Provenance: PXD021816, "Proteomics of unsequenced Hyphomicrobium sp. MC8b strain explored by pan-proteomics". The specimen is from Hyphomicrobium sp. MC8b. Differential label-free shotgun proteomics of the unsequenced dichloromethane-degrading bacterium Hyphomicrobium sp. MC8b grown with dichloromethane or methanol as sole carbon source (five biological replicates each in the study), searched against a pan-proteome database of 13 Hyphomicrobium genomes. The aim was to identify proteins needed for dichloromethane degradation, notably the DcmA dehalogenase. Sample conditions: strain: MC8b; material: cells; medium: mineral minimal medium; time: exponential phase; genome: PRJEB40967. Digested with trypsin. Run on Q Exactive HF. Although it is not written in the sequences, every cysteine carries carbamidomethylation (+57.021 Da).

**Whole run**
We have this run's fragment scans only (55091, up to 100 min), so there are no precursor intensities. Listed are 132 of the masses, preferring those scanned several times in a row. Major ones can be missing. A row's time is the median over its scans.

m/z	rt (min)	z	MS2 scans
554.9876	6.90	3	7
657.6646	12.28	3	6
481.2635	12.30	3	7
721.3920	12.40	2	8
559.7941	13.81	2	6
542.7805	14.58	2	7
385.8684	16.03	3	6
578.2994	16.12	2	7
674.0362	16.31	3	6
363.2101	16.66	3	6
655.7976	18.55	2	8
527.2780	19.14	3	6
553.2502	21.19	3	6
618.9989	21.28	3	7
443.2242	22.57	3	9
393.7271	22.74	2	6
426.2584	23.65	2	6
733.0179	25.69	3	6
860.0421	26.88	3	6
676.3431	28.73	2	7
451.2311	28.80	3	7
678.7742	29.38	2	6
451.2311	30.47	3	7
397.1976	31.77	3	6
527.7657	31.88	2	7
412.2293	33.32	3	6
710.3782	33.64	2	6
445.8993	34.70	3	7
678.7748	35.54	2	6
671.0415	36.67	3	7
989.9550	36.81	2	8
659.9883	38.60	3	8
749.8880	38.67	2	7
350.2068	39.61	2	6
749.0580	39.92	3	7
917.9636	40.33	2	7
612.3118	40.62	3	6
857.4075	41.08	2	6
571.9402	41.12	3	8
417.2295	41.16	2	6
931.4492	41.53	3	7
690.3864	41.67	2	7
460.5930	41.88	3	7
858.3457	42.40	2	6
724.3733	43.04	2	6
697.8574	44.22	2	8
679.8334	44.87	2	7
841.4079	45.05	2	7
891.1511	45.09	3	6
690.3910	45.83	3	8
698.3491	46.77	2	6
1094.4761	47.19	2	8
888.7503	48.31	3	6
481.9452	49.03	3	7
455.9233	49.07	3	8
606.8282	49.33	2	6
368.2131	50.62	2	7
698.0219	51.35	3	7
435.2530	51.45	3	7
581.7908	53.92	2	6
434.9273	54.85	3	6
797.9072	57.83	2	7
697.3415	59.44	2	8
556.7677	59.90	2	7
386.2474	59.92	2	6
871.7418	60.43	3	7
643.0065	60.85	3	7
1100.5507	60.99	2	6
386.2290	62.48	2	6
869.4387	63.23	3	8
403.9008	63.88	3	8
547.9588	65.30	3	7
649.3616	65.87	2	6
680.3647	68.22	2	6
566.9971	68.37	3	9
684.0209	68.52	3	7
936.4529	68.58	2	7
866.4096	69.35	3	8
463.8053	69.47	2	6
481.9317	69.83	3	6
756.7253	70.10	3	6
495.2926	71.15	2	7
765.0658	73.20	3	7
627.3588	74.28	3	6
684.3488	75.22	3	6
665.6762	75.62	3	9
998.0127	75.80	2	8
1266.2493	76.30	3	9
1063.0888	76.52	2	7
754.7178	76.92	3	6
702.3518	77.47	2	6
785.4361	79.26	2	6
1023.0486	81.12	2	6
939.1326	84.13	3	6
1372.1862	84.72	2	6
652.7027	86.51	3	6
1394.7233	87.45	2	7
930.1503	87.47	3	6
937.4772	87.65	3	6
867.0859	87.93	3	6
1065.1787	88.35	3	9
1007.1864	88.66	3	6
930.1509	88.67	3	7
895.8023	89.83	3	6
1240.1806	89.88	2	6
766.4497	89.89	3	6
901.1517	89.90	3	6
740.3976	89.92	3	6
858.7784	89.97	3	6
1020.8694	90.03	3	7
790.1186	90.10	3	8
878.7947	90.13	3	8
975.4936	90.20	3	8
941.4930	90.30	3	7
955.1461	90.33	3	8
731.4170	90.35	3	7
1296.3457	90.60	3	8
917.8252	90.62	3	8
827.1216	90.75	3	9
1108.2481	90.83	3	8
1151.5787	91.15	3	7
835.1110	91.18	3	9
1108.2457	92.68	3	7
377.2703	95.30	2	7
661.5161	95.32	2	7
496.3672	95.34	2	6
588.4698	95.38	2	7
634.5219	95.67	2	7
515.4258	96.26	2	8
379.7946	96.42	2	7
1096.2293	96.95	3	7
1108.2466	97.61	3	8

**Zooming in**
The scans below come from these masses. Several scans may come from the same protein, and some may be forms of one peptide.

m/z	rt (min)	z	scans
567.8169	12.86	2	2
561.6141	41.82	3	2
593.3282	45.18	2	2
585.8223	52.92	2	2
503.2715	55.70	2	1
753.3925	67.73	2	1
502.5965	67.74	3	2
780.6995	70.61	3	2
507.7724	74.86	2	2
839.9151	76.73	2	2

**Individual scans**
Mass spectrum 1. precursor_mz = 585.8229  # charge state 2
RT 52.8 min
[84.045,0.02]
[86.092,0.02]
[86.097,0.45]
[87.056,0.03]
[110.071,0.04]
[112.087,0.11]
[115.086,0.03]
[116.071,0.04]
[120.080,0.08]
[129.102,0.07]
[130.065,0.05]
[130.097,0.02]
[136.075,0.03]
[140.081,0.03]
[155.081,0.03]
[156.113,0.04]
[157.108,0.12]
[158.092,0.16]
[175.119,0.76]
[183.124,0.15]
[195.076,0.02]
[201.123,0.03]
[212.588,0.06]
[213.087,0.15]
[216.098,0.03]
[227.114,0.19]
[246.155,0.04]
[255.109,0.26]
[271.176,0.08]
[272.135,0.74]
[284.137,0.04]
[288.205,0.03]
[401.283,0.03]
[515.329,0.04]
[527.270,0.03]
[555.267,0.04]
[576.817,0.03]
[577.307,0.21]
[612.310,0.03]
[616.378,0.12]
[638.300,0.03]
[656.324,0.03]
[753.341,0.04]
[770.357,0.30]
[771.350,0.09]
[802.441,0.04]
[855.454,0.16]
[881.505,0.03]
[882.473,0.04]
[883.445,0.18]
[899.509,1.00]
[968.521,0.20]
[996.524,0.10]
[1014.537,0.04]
What it could be: {"RDPWTNILR": 0.99}
Explained peaks: 86.10 = imm L/I, 87.06 = imm N, 112.09 = imm R-NH3, 157.11 = y1-H2O, 158.09 = y1-NH3, 175.12 = y1, 213.09 = int. DP, 216.10 = int. TN, 255.11 = b2-NH3, 271.18 = y2-NH3, 272.14 = b2, 284.14 = int. PW, 288.21 = y2, 401.28 = y3, 515.33 = y4, 527.27 = a4, 555.27 = b4, 576.82 = parent-H2O++, 577.31 = parent-NH3++, 612.31 = int. PWTNI, 616.38 = y5, 638.30 = b5-H2O, 770.36 = b6, 881.51 = y7-H2O, 883.45 = b7, 899.51 = y7, 996.52 = b8, 1014.54 = y8

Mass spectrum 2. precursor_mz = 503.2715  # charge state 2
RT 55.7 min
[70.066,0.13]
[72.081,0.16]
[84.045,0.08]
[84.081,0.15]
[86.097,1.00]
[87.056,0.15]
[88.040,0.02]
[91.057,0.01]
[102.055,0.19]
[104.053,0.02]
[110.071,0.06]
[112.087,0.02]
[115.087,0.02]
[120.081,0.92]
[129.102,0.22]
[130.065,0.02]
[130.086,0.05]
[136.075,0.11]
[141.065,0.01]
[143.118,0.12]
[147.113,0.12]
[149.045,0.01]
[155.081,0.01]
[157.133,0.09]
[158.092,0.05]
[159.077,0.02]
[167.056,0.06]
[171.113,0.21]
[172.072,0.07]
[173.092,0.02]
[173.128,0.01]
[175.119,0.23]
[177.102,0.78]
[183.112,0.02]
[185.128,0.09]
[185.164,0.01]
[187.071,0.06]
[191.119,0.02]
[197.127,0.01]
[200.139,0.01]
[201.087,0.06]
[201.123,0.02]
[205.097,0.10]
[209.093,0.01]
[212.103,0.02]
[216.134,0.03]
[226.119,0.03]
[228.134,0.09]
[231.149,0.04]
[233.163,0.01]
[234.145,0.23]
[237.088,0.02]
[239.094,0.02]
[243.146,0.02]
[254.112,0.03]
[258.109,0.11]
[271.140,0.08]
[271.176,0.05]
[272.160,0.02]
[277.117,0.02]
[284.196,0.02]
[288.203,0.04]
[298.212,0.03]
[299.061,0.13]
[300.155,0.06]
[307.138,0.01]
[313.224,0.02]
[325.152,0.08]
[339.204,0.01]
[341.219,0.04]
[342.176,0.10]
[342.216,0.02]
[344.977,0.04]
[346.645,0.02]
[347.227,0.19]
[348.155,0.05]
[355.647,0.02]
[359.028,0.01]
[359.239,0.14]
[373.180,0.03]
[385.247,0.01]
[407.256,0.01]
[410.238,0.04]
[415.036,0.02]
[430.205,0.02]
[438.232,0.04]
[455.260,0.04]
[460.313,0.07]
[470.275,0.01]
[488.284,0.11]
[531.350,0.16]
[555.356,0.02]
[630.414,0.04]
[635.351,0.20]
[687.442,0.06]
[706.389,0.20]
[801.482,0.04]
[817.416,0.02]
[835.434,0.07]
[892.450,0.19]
What it could be: {"LGEAFEALR": 0.99}
Explained peaks: 84.05 = imm E-H2O, 86.10 = imm L/I, 102.06 = imm E, 112.09 = imm R-NH3, 120.08 = imm F, 143.12 = a2, 157.13 = int. AL-CO, 158.09 = y1-NH3, 159.08 = int. GE-CO, 171.11 = b2, 173.09 = int. EA-CO, 175.12 = y1, 185.13 = int. AL, 187.07 = int. GE, 201.09 = int. EA, 258.11 = int. GEA, 271.18 = y2-NH3, 272.16 = a3, 277.12 = int. FE, 288.20 = y2, 300.16 = b3, 342.22 = y3-NH3, 348.16 = int. EAF, 359.24 = y3, 470.28 = y4-H2O, 488.28 = y4, 635.35 = y5, 706.39 = y6, 817.42 = y7-H2O, 835.43 = y7, 892.45 = y8

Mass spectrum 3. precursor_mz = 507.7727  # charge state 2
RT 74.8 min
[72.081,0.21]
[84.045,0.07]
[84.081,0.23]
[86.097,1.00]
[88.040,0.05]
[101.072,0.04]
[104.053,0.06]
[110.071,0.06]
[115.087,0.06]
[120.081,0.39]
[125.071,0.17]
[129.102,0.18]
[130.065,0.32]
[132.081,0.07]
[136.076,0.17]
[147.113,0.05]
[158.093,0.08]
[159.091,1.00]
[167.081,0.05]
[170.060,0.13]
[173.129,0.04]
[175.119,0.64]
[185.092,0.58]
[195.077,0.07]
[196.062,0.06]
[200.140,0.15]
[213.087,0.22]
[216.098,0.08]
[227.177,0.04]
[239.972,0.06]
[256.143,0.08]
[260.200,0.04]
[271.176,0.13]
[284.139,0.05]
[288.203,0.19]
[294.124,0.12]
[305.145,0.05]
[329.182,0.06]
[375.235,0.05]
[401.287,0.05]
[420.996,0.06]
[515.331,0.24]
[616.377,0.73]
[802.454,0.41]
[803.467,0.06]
Compared with scan 1, this peptide measures about 156.10 Da lighter. Recurring here: scan 1's y1, y2, y3, y4 and y5.
What it could be: {"DPWTNILR": 0.99}
Explained peaks: 86.10 = imm L/I, 88.04 = a1, 158.09 = y1-NH3, 159.09 = imm W, 175.12 = y1, 185.09 = a2, 195.08 = b2-H2O, 213.09 = b2, 216.10 = int. TN, 227.18 = int. IL, 256.14 = int. PW-CO, 271.18 = y2-NH3, 284.14 = int. PW, 288.20 = y2, 329.18 = int. TNI, 401.29 = y3, 515.33 = y4, 616.38 = y5, 802.45 = y6

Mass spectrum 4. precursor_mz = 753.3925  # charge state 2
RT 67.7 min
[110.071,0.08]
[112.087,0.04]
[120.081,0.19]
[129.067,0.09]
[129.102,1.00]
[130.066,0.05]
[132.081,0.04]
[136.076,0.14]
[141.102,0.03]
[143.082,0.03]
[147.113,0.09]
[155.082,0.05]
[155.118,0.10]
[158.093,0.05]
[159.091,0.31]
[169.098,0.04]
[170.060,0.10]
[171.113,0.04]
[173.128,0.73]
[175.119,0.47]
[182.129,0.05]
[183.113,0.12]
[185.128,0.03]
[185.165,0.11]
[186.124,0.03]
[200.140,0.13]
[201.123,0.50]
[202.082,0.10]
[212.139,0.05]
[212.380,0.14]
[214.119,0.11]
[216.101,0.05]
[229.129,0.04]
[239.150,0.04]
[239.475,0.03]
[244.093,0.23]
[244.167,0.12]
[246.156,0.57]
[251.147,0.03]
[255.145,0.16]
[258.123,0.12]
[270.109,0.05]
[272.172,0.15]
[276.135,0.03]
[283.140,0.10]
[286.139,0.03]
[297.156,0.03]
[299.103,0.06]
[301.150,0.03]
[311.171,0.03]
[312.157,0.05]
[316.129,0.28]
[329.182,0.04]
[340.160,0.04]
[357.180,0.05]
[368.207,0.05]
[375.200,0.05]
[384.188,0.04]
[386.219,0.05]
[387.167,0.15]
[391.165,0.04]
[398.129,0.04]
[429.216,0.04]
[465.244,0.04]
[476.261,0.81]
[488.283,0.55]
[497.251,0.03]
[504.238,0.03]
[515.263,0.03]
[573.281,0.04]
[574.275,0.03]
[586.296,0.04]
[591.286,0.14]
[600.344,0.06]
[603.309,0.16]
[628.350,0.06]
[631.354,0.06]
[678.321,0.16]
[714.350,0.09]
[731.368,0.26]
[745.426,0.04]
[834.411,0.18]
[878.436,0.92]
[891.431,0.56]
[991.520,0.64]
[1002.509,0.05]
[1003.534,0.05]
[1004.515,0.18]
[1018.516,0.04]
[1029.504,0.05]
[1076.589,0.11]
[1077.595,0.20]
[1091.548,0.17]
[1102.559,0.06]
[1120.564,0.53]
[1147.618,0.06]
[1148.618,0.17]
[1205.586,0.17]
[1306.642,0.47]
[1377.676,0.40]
What it could be: {"KAWEIFQDIEAR": 0.99}
Explained peaks: 112.09 = imm R-NH3, 120.08 = imm F, 158.09 = y1-NH3, 159.09 = imm W, 175.12 = y1, 182.13 = b2-H2O, 183.11 = b2-NH3, 200.14 = b2, 229.13 = y2-NH3, 244.09 = int. QD, 246.16 = y2, 258.12 = int. AW, 276.14 = int. FQ, 316.13 = int. WE, 357.18 = y6-H2O++, 368.21 = b3-H2O, 375.20 = y3, 386.22 = b3, 387.17 = int. AWE, 429.22 = int. WEI, 488.28 = y4, 497.25 = b4-H2O, 515.26 = b4, 603.31 = y5, 628.35 = b5, 714.35 = y6-NH3, 731.37 = y6, 878.44 = y7, 991.52 = y8, 1102.56 = y9-H2O, 1120.56 = y9, 1306.64 = y10, 1377.68 = y11

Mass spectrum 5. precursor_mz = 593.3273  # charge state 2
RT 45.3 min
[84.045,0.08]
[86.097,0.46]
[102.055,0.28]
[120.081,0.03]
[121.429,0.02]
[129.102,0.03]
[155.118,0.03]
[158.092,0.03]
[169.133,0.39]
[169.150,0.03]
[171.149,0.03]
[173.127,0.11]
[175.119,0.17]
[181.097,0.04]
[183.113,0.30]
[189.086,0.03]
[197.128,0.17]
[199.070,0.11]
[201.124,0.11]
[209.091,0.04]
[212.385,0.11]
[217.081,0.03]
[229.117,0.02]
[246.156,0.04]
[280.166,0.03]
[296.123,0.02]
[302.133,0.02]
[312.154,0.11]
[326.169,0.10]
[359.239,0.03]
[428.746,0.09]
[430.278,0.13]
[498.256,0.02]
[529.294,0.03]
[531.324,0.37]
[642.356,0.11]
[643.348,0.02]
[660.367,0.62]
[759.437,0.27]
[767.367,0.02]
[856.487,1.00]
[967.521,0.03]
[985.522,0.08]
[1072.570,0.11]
What it could be: {"LSEPVETALAR": 0.99}
Explained peaks: 84.05 = imm E-H2O, 86.10 = imm L/I, 102.06 = imm E, 158.09 = y1-NH3, 169.13 = int. PV-CO, 173.13 = a2, 175.12 = y1, 183.11 = b2-H2O, 189.09 = int. SE-CO, 197.13 = int. PV, 199.07 = int. SE-H2O, 201.12 = b2, 217.08 = int. SE, 229.12 = int. VE, 246.16 = y2, 302.13 = int. ETA, 312.15 = b3-H2O, 326.17 = int. EPV, 359.24 = y3, 428.75 = y8++, 430.28 = y4, 498.26 = int. PVETA, 531.32 = y5, 642.36 = y6-H2O, 643.35 = y6-NH3, 660.37 = y6, 759.44 = y7, 856.49 = y8, 967.52 = y9-H2O, 985.52 = y9, 1072.57 = y10

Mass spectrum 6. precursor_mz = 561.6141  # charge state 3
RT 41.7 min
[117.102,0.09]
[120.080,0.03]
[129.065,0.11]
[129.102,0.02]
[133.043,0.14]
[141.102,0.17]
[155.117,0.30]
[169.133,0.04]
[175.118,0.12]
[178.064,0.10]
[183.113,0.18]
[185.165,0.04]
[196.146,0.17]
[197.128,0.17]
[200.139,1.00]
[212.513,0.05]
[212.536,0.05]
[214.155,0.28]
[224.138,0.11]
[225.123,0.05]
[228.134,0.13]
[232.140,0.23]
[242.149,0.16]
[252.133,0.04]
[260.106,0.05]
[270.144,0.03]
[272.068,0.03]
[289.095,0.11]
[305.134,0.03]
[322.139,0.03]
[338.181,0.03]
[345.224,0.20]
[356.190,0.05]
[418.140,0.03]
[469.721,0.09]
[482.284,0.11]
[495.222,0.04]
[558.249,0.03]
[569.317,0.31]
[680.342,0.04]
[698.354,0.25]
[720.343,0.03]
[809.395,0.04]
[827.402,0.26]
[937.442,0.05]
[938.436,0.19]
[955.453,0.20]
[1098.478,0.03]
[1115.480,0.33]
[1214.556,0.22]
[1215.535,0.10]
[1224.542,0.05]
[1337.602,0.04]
What it could be: {"NIQIVCQEESHLGR": 0.99}
Explained peaks: 133.04 = imm C(cam), 175.12 = y1, 200.14 = a2, 214.16 = int. IQ-CO, 228.13 = b2, 232.14 = y2, 242.15 = int. IQ, 260.11 = int. VC, 289.10 = int. CQ, 338.18 = b3-H2O, 345.22 = y3, 356.19 = b3, 418.14 = int. CQE, 469.72 = y8-NH3++, 482.28 = y4, 558.25 = y9++, 569.32 = y5, 680.34 = y6-H2O, 698.35 = y6, 809.40 = y7-H2O, 827.40 = y7, 937.44 = y8-H2O, 938.44 = y8-NH3, 955.45 = y8, 1098.48 = y9-NH3, 1115.48 = y9, 1214.56 = y10

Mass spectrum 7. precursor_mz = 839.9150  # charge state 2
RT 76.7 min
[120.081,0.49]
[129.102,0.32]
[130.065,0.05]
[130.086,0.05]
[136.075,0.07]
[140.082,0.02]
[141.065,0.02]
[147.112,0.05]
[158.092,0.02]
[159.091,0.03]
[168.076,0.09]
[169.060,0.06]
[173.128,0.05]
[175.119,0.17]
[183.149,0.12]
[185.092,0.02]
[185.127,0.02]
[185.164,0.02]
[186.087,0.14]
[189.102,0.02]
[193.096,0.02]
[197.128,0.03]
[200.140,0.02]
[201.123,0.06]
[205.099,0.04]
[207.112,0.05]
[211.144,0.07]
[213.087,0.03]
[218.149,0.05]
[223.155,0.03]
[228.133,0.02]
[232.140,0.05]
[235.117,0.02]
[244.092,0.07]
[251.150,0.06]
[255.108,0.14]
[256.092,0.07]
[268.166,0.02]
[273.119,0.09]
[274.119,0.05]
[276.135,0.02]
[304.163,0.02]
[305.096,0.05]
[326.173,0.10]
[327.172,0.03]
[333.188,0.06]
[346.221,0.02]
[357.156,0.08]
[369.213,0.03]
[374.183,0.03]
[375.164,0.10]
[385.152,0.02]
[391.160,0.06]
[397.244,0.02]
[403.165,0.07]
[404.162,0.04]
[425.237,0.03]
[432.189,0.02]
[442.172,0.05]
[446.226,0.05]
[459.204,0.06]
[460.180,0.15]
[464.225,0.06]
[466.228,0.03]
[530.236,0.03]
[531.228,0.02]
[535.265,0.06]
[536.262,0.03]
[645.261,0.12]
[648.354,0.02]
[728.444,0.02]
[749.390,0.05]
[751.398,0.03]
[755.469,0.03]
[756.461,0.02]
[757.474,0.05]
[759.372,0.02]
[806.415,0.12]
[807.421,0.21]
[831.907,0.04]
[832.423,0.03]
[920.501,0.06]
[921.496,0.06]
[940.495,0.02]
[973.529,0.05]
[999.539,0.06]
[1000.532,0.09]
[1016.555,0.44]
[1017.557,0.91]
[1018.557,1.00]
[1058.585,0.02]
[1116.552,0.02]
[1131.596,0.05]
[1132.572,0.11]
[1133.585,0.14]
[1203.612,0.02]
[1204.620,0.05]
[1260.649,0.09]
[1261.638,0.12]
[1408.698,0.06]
What it could be: {"QGSFGADPLGTLAMTGR": 0.50, "QGSFGADPIGTLAMTGR": 0.50}
Explained peaks, taking the likeliest candidate: 120.08 = imm F, 158.09 = a2, 168.08 = b2-H2O, 169.06 = b2-NH3, 175.12 = y1, 186.09 = b2, 232.14 = y2, 244.09 = int. GAD, 255.11 = b3-H2O, 256.09 = b3-NH3, 268.17 = int. PLG, 273.12 = b3, 276.14 = int. FGA, 326.17 = int. DPL, 333.19 = y3, 369.21 = int. PLGT, 391.16 = int. FGAD, 403.17 = b4-NH3, 459.20 = b5-H2O, 460.18 = b5-NH3, 464.23 = y4, 530.24 = b6-H2O, 535.27 = y5, 645.26 = b7-H2O, 648.35 = y6, 749.39 = y7, 806.42 = y8, 999.54 = y10-NH3, 1016.56 = y10, 1131.60 = y11

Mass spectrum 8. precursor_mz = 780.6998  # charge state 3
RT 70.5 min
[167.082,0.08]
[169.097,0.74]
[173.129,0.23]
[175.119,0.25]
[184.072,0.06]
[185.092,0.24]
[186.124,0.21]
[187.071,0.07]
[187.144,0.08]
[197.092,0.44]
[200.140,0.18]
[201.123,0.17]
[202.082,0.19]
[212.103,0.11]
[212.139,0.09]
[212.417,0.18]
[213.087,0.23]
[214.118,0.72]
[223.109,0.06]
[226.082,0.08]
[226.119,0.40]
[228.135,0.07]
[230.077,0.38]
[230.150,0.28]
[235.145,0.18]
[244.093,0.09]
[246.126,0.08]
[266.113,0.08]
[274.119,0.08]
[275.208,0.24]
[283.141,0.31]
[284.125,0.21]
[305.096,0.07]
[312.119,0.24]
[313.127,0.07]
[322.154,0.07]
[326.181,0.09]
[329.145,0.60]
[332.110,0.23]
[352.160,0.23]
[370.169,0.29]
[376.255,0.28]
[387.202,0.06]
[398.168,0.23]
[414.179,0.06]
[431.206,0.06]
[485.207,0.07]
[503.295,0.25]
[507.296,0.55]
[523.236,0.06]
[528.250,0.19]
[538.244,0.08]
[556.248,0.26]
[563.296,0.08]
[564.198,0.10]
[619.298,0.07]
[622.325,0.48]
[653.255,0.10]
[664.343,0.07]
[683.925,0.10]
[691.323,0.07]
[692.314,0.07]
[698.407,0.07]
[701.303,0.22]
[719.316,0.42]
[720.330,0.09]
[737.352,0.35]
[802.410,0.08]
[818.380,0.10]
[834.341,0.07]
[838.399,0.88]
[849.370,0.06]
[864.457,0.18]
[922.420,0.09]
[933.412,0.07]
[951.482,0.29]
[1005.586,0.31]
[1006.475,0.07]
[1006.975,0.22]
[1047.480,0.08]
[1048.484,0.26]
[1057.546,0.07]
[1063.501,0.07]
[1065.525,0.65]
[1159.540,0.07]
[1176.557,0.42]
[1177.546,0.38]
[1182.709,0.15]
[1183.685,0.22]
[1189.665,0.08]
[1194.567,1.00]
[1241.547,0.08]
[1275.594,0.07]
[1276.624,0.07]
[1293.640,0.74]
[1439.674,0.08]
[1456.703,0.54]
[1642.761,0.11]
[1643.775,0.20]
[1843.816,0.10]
What it could be: {"VNDPAGGSWYVENLTDD[+14.0157]M[+15.9949]AKK": 0.70, "VNDPAGGSWYVENLTDDM[+15.9949]AK[+14.0157]K": 0.10, "something unlisted": 0.20}
Explained peaks, taking the likeliest candidate: 169.10 = int. PA, 184.07 = int. GGS-H2O, 185.09 = int. DP-CO, 186.12 = a2, 197.09 = b2-NH3, 200.14 = int. AK, 202.08 = int. GGS, 213.09 = int. DP, 214.12 = b2, 226.08 = int. EN-H2O, 226.12 = int. PAG, 228.14 = int. NL, 230.08 = int. ND, 244.09 = int. EN, 246.13 = int. SW-CO, 274.12 = int. SW, 275.21 = y2, 283.14 = int. PAGG, 284.13 = int. DPA, 312.12 = b3-NH3, 329.15 = b3, 370.17 = int. PAGGS, 398.17 = int. NDPA, 556.25 = int. PAGGSW, 622.33 = y5, 720.33 = y6-NH3, 737.35 = y6, 838.40 = y7, 922.42 = y16++, 951.48 = y8, 1006.48 = y18++, 1065.53 = y9, 1176.56 = y10-H2O, 1177.55 = y10-NH3, 1194.57 = y10, 1293.64 = y11, 1439.67 = y12-NH3, 1456.70 = y12, 1642.76 = y13, 1643.78 = y13 iso1

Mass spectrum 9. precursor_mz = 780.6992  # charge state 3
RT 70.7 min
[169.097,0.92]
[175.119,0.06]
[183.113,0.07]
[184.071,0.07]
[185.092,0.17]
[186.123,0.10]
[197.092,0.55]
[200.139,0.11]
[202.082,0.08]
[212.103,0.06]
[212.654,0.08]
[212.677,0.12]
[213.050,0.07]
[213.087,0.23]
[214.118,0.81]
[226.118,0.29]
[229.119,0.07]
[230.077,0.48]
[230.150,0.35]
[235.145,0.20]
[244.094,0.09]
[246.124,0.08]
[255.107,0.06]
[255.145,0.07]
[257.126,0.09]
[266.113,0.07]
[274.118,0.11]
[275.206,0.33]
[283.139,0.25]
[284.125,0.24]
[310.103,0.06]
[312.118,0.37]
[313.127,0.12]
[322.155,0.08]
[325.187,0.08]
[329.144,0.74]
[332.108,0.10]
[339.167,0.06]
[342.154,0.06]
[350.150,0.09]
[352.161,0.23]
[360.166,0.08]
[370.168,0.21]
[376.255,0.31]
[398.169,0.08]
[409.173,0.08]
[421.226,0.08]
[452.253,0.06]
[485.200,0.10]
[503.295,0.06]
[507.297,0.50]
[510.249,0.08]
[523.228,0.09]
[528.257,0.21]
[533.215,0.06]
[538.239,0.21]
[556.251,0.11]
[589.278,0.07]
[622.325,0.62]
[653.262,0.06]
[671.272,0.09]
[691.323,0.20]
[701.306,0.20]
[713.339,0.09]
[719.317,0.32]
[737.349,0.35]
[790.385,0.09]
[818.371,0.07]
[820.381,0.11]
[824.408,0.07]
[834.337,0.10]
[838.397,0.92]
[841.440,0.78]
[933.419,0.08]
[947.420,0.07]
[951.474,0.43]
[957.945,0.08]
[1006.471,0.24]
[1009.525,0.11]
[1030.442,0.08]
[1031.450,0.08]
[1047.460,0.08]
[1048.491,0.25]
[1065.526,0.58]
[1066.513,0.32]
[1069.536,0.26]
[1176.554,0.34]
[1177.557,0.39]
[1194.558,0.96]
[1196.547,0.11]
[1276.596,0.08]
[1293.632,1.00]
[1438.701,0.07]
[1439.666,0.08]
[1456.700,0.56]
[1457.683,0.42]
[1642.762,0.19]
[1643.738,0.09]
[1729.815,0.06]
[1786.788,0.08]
What it could be: {"VNDPAGGSWYVENLTDD[+14.0157]M[+15.9949]AKK": 0.70, "VNDPAGGSWYVENLTDDM[+15.9949]AK[+14.0157]K": 0.10, "something unlisted": 0.20}
Explained peaks, taking the likeliest candidate: 169.10 = int. PA, 184.07 = int. GGS-H2O, 185.09 = int. DP-CO, 186.12 = a2, 197.09 = b2-NH3, 200.14 = int. AK, 202.08 = int. GGS, 213.09 = int. DP, 214.12 = b2, 226.12 = int. PAG, 229.12 = int. VE, 230.08 = int. ND, 244.09 = int. EN, 246.12 = int. SW-CO, 274.12 = int. SW, 275.21 = y2, 283.14 = int. PAGG, 284.13 = int. DPA, 312.12 = b3-NH3, 322.16 = int. WY-CO, 329.14 = b3, 350.15 = int. WY, 360.17 = y6-H2O++, 370.17 = int. PAGGS, 398.17 = int. NDPA, 409.17 = b4-NH3, 556.25 = int. PAGGSW, 589.28 = y10-NH3++, 622.33 = y5, 737.35 = y6, 820.38 = y7-H2O, 838.40 = y7, 951.47 = y8, 957.95 = y17++, 1006.47 = y18++, 1030.44 = b10-NH3, 1031.45 = b10-NH3 iso1, 1047.46 = b10, 1048.49 = y9-NH3, 1065.53 = y9, 1176.55 = y10-H2O, 1177.56 = y10-NH3, 1194.56 = y10, 1276.60 = y11-NH3, 1293.63 = y11, 1438.70 = y12-H2O, 1439.67 = y12-NH3, 1456.70 = y12, 1642.76 = y13, 1729.82 = y14

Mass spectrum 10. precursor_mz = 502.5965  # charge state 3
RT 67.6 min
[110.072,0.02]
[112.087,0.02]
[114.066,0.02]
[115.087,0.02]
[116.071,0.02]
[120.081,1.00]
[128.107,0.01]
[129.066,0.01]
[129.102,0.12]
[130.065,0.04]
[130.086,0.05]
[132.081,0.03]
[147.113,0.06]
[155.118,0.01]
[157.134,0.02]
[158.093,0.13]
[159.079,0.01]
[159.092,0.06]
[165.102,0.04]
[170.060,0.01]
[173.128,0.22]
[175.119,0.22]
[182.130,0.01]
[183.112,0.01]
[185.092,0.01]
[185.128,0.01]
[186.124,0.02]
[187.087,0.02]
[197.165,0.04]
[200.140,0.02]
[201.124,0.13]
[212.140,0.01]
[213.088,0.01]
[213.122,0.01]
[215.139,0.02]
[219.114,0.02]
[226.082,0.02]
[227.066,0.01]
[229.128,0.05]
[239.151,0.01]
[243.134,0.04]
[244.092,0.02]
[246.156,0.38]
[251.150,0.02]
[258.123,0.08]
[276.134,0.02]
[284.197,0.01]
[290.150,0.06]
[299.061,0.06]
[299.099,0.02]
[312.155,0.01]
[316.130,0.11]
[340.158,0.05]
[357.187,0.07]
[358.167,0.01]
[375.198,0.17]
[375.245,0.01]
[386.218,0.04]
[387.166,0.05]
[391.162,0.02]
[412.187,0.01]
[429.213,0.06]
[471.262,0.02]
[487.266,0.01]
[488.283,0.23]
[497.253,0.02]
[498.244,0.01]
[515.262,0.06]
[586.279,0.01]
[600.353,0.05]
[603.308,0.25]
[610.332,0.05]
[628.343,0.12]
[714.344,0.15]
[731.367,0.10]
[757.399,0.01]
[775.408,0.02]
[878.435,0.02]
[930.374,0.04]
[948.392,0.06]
The same neutral mass as scan 4, in a different charge state and at about the same time. Shared peaks include scan 4's b5, y1, y2, y3, y4, y5, y6 and y7.
What it could be: {"KAWEIFQDIEAR": 0.99}
Explained peaks: 112.09 = imm R-NH3, 120.08 = imm F, 158.09 = y1-NH3, 159.09 = imm W, 175.12 = y1, 182.13 = b2-H2O, 183.11 = b2-NH3, 200.14 = b2, 215.14 = int. EI-CO, 229.13 = y2-NH3, 243.13 = int. EI, 244.09 = int. QD, 246.16 = y2, 258.12 = int. AW, 276.13 = int. FQ, 316.13 = int. WE, 357.19 = y3-H2O, 375.20 = y3, 386.22 = b3, 387.17 = int. AWE, 391.16 = int. FQD, 429.21 = int. WEI, 487.27 = a4, 488.28 = y4, 497.25 = b4-H2O, 515.26 = b4, 586.28 = y5-NH3, 600.35 = a5, 603.31 = y5, 610.33 = b5-H2O, 628.34 = b5, 714.34 = y6-NH3, 731.37 = y6, 757.40 = b6-H2O, 775.41 = b6, 878.44 = y7

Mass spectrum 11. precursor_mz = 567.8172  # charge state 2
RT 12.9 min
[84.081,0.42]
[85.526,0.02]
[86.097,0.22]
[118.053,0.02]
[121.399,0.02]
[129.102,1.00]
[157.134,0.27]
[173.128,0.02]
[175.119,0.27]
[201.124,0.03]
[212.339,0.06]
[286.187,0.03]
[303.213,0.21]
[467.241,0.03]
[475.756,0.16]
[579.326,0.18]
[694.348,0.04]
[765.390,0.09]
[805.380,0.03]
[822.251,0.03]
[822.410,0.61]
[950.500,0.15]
What it could be: {"ALKGADFEKR": 0.99}
Explained peaks: 84.08 = imm K-NH3, 86.10 = imm L/I, 157.13 = a2, 175.12 = y1, 286.19 = y2-NH3, 303.21 = y2, 467.24 = y8-NH3++, 475.76 = y8++, 579.33 = y4, 694.35 = y5, 765.39 = y6, 805.38 = y7-NH3, 822.41 = y7, 950.50 = y8

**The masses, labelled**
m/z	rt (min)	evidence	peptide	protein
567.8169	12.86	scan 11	ALKGADFEKR	Heterodimeric methylmalonyl-CoA mutase small subunit (A0A1I7MXZ7)
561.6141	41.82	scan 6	NIQIVCQEESHLGR	a variant or close relative of Heterodimeric methylmalonyl-CoA mutase small subunit (A0A1I7MXZ7)
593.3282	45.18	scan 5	LSEPVETALAR	Heterodimeric methylmalonyl-CoA mutase small subunit (A0A1I7MXZ7)
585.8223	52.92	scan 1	RDPWTNILR	Heterodimeric methylmalonyl-CoA mutase small subunit (A0A1I7MXZ7)
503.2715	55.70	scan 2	LGEAFEALR	Heterodimeric methylmalonyl-CoA mutase small subunit (A0A1I7MXZ7)
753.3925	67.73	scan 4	KAWEIFQDIEAR	Heterodimeric methylmalonyl-CoA mutase small subunit (A0A1I7MXZ7)
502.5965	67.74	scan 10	KAWEIFQDIEAR	Heterodimeric methylmalonyl-CoA mutase small subunit (A0A1I7MXZ7)
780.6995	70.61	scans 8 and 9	VNDPAGGSWYVENLTDD[+14.0157]M[+15.9949]AKK (uncertain)	Heterodimeric methylmalonyl-CoA mutase small subunit (A0A1I7MXZ7), if the peptide is right
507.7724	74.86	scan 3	DPWTNILR	Heterodimeric methylmalonyl-CoA mutase small subunit (A0A1I7MXZ7)
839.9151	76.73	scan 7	QGSFGADPLGTLAMTGR (I or L uncertain)	Heterodimeric methylmalonyl-CoA mutase small subunit (A0A1I7MXZ7)

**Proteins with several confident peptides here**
- Scans 1, 2, 3, 4, 5, 6, 7, 10 and 11: 8 peptides of Heterodimeric methylmalonyl-CoA mutase small subunit (SAMN04488557_0729, A0A1I7MXZ7, Hyphomicrobium facile) or of its close relatives. Scans 8 and 9 may belong here too.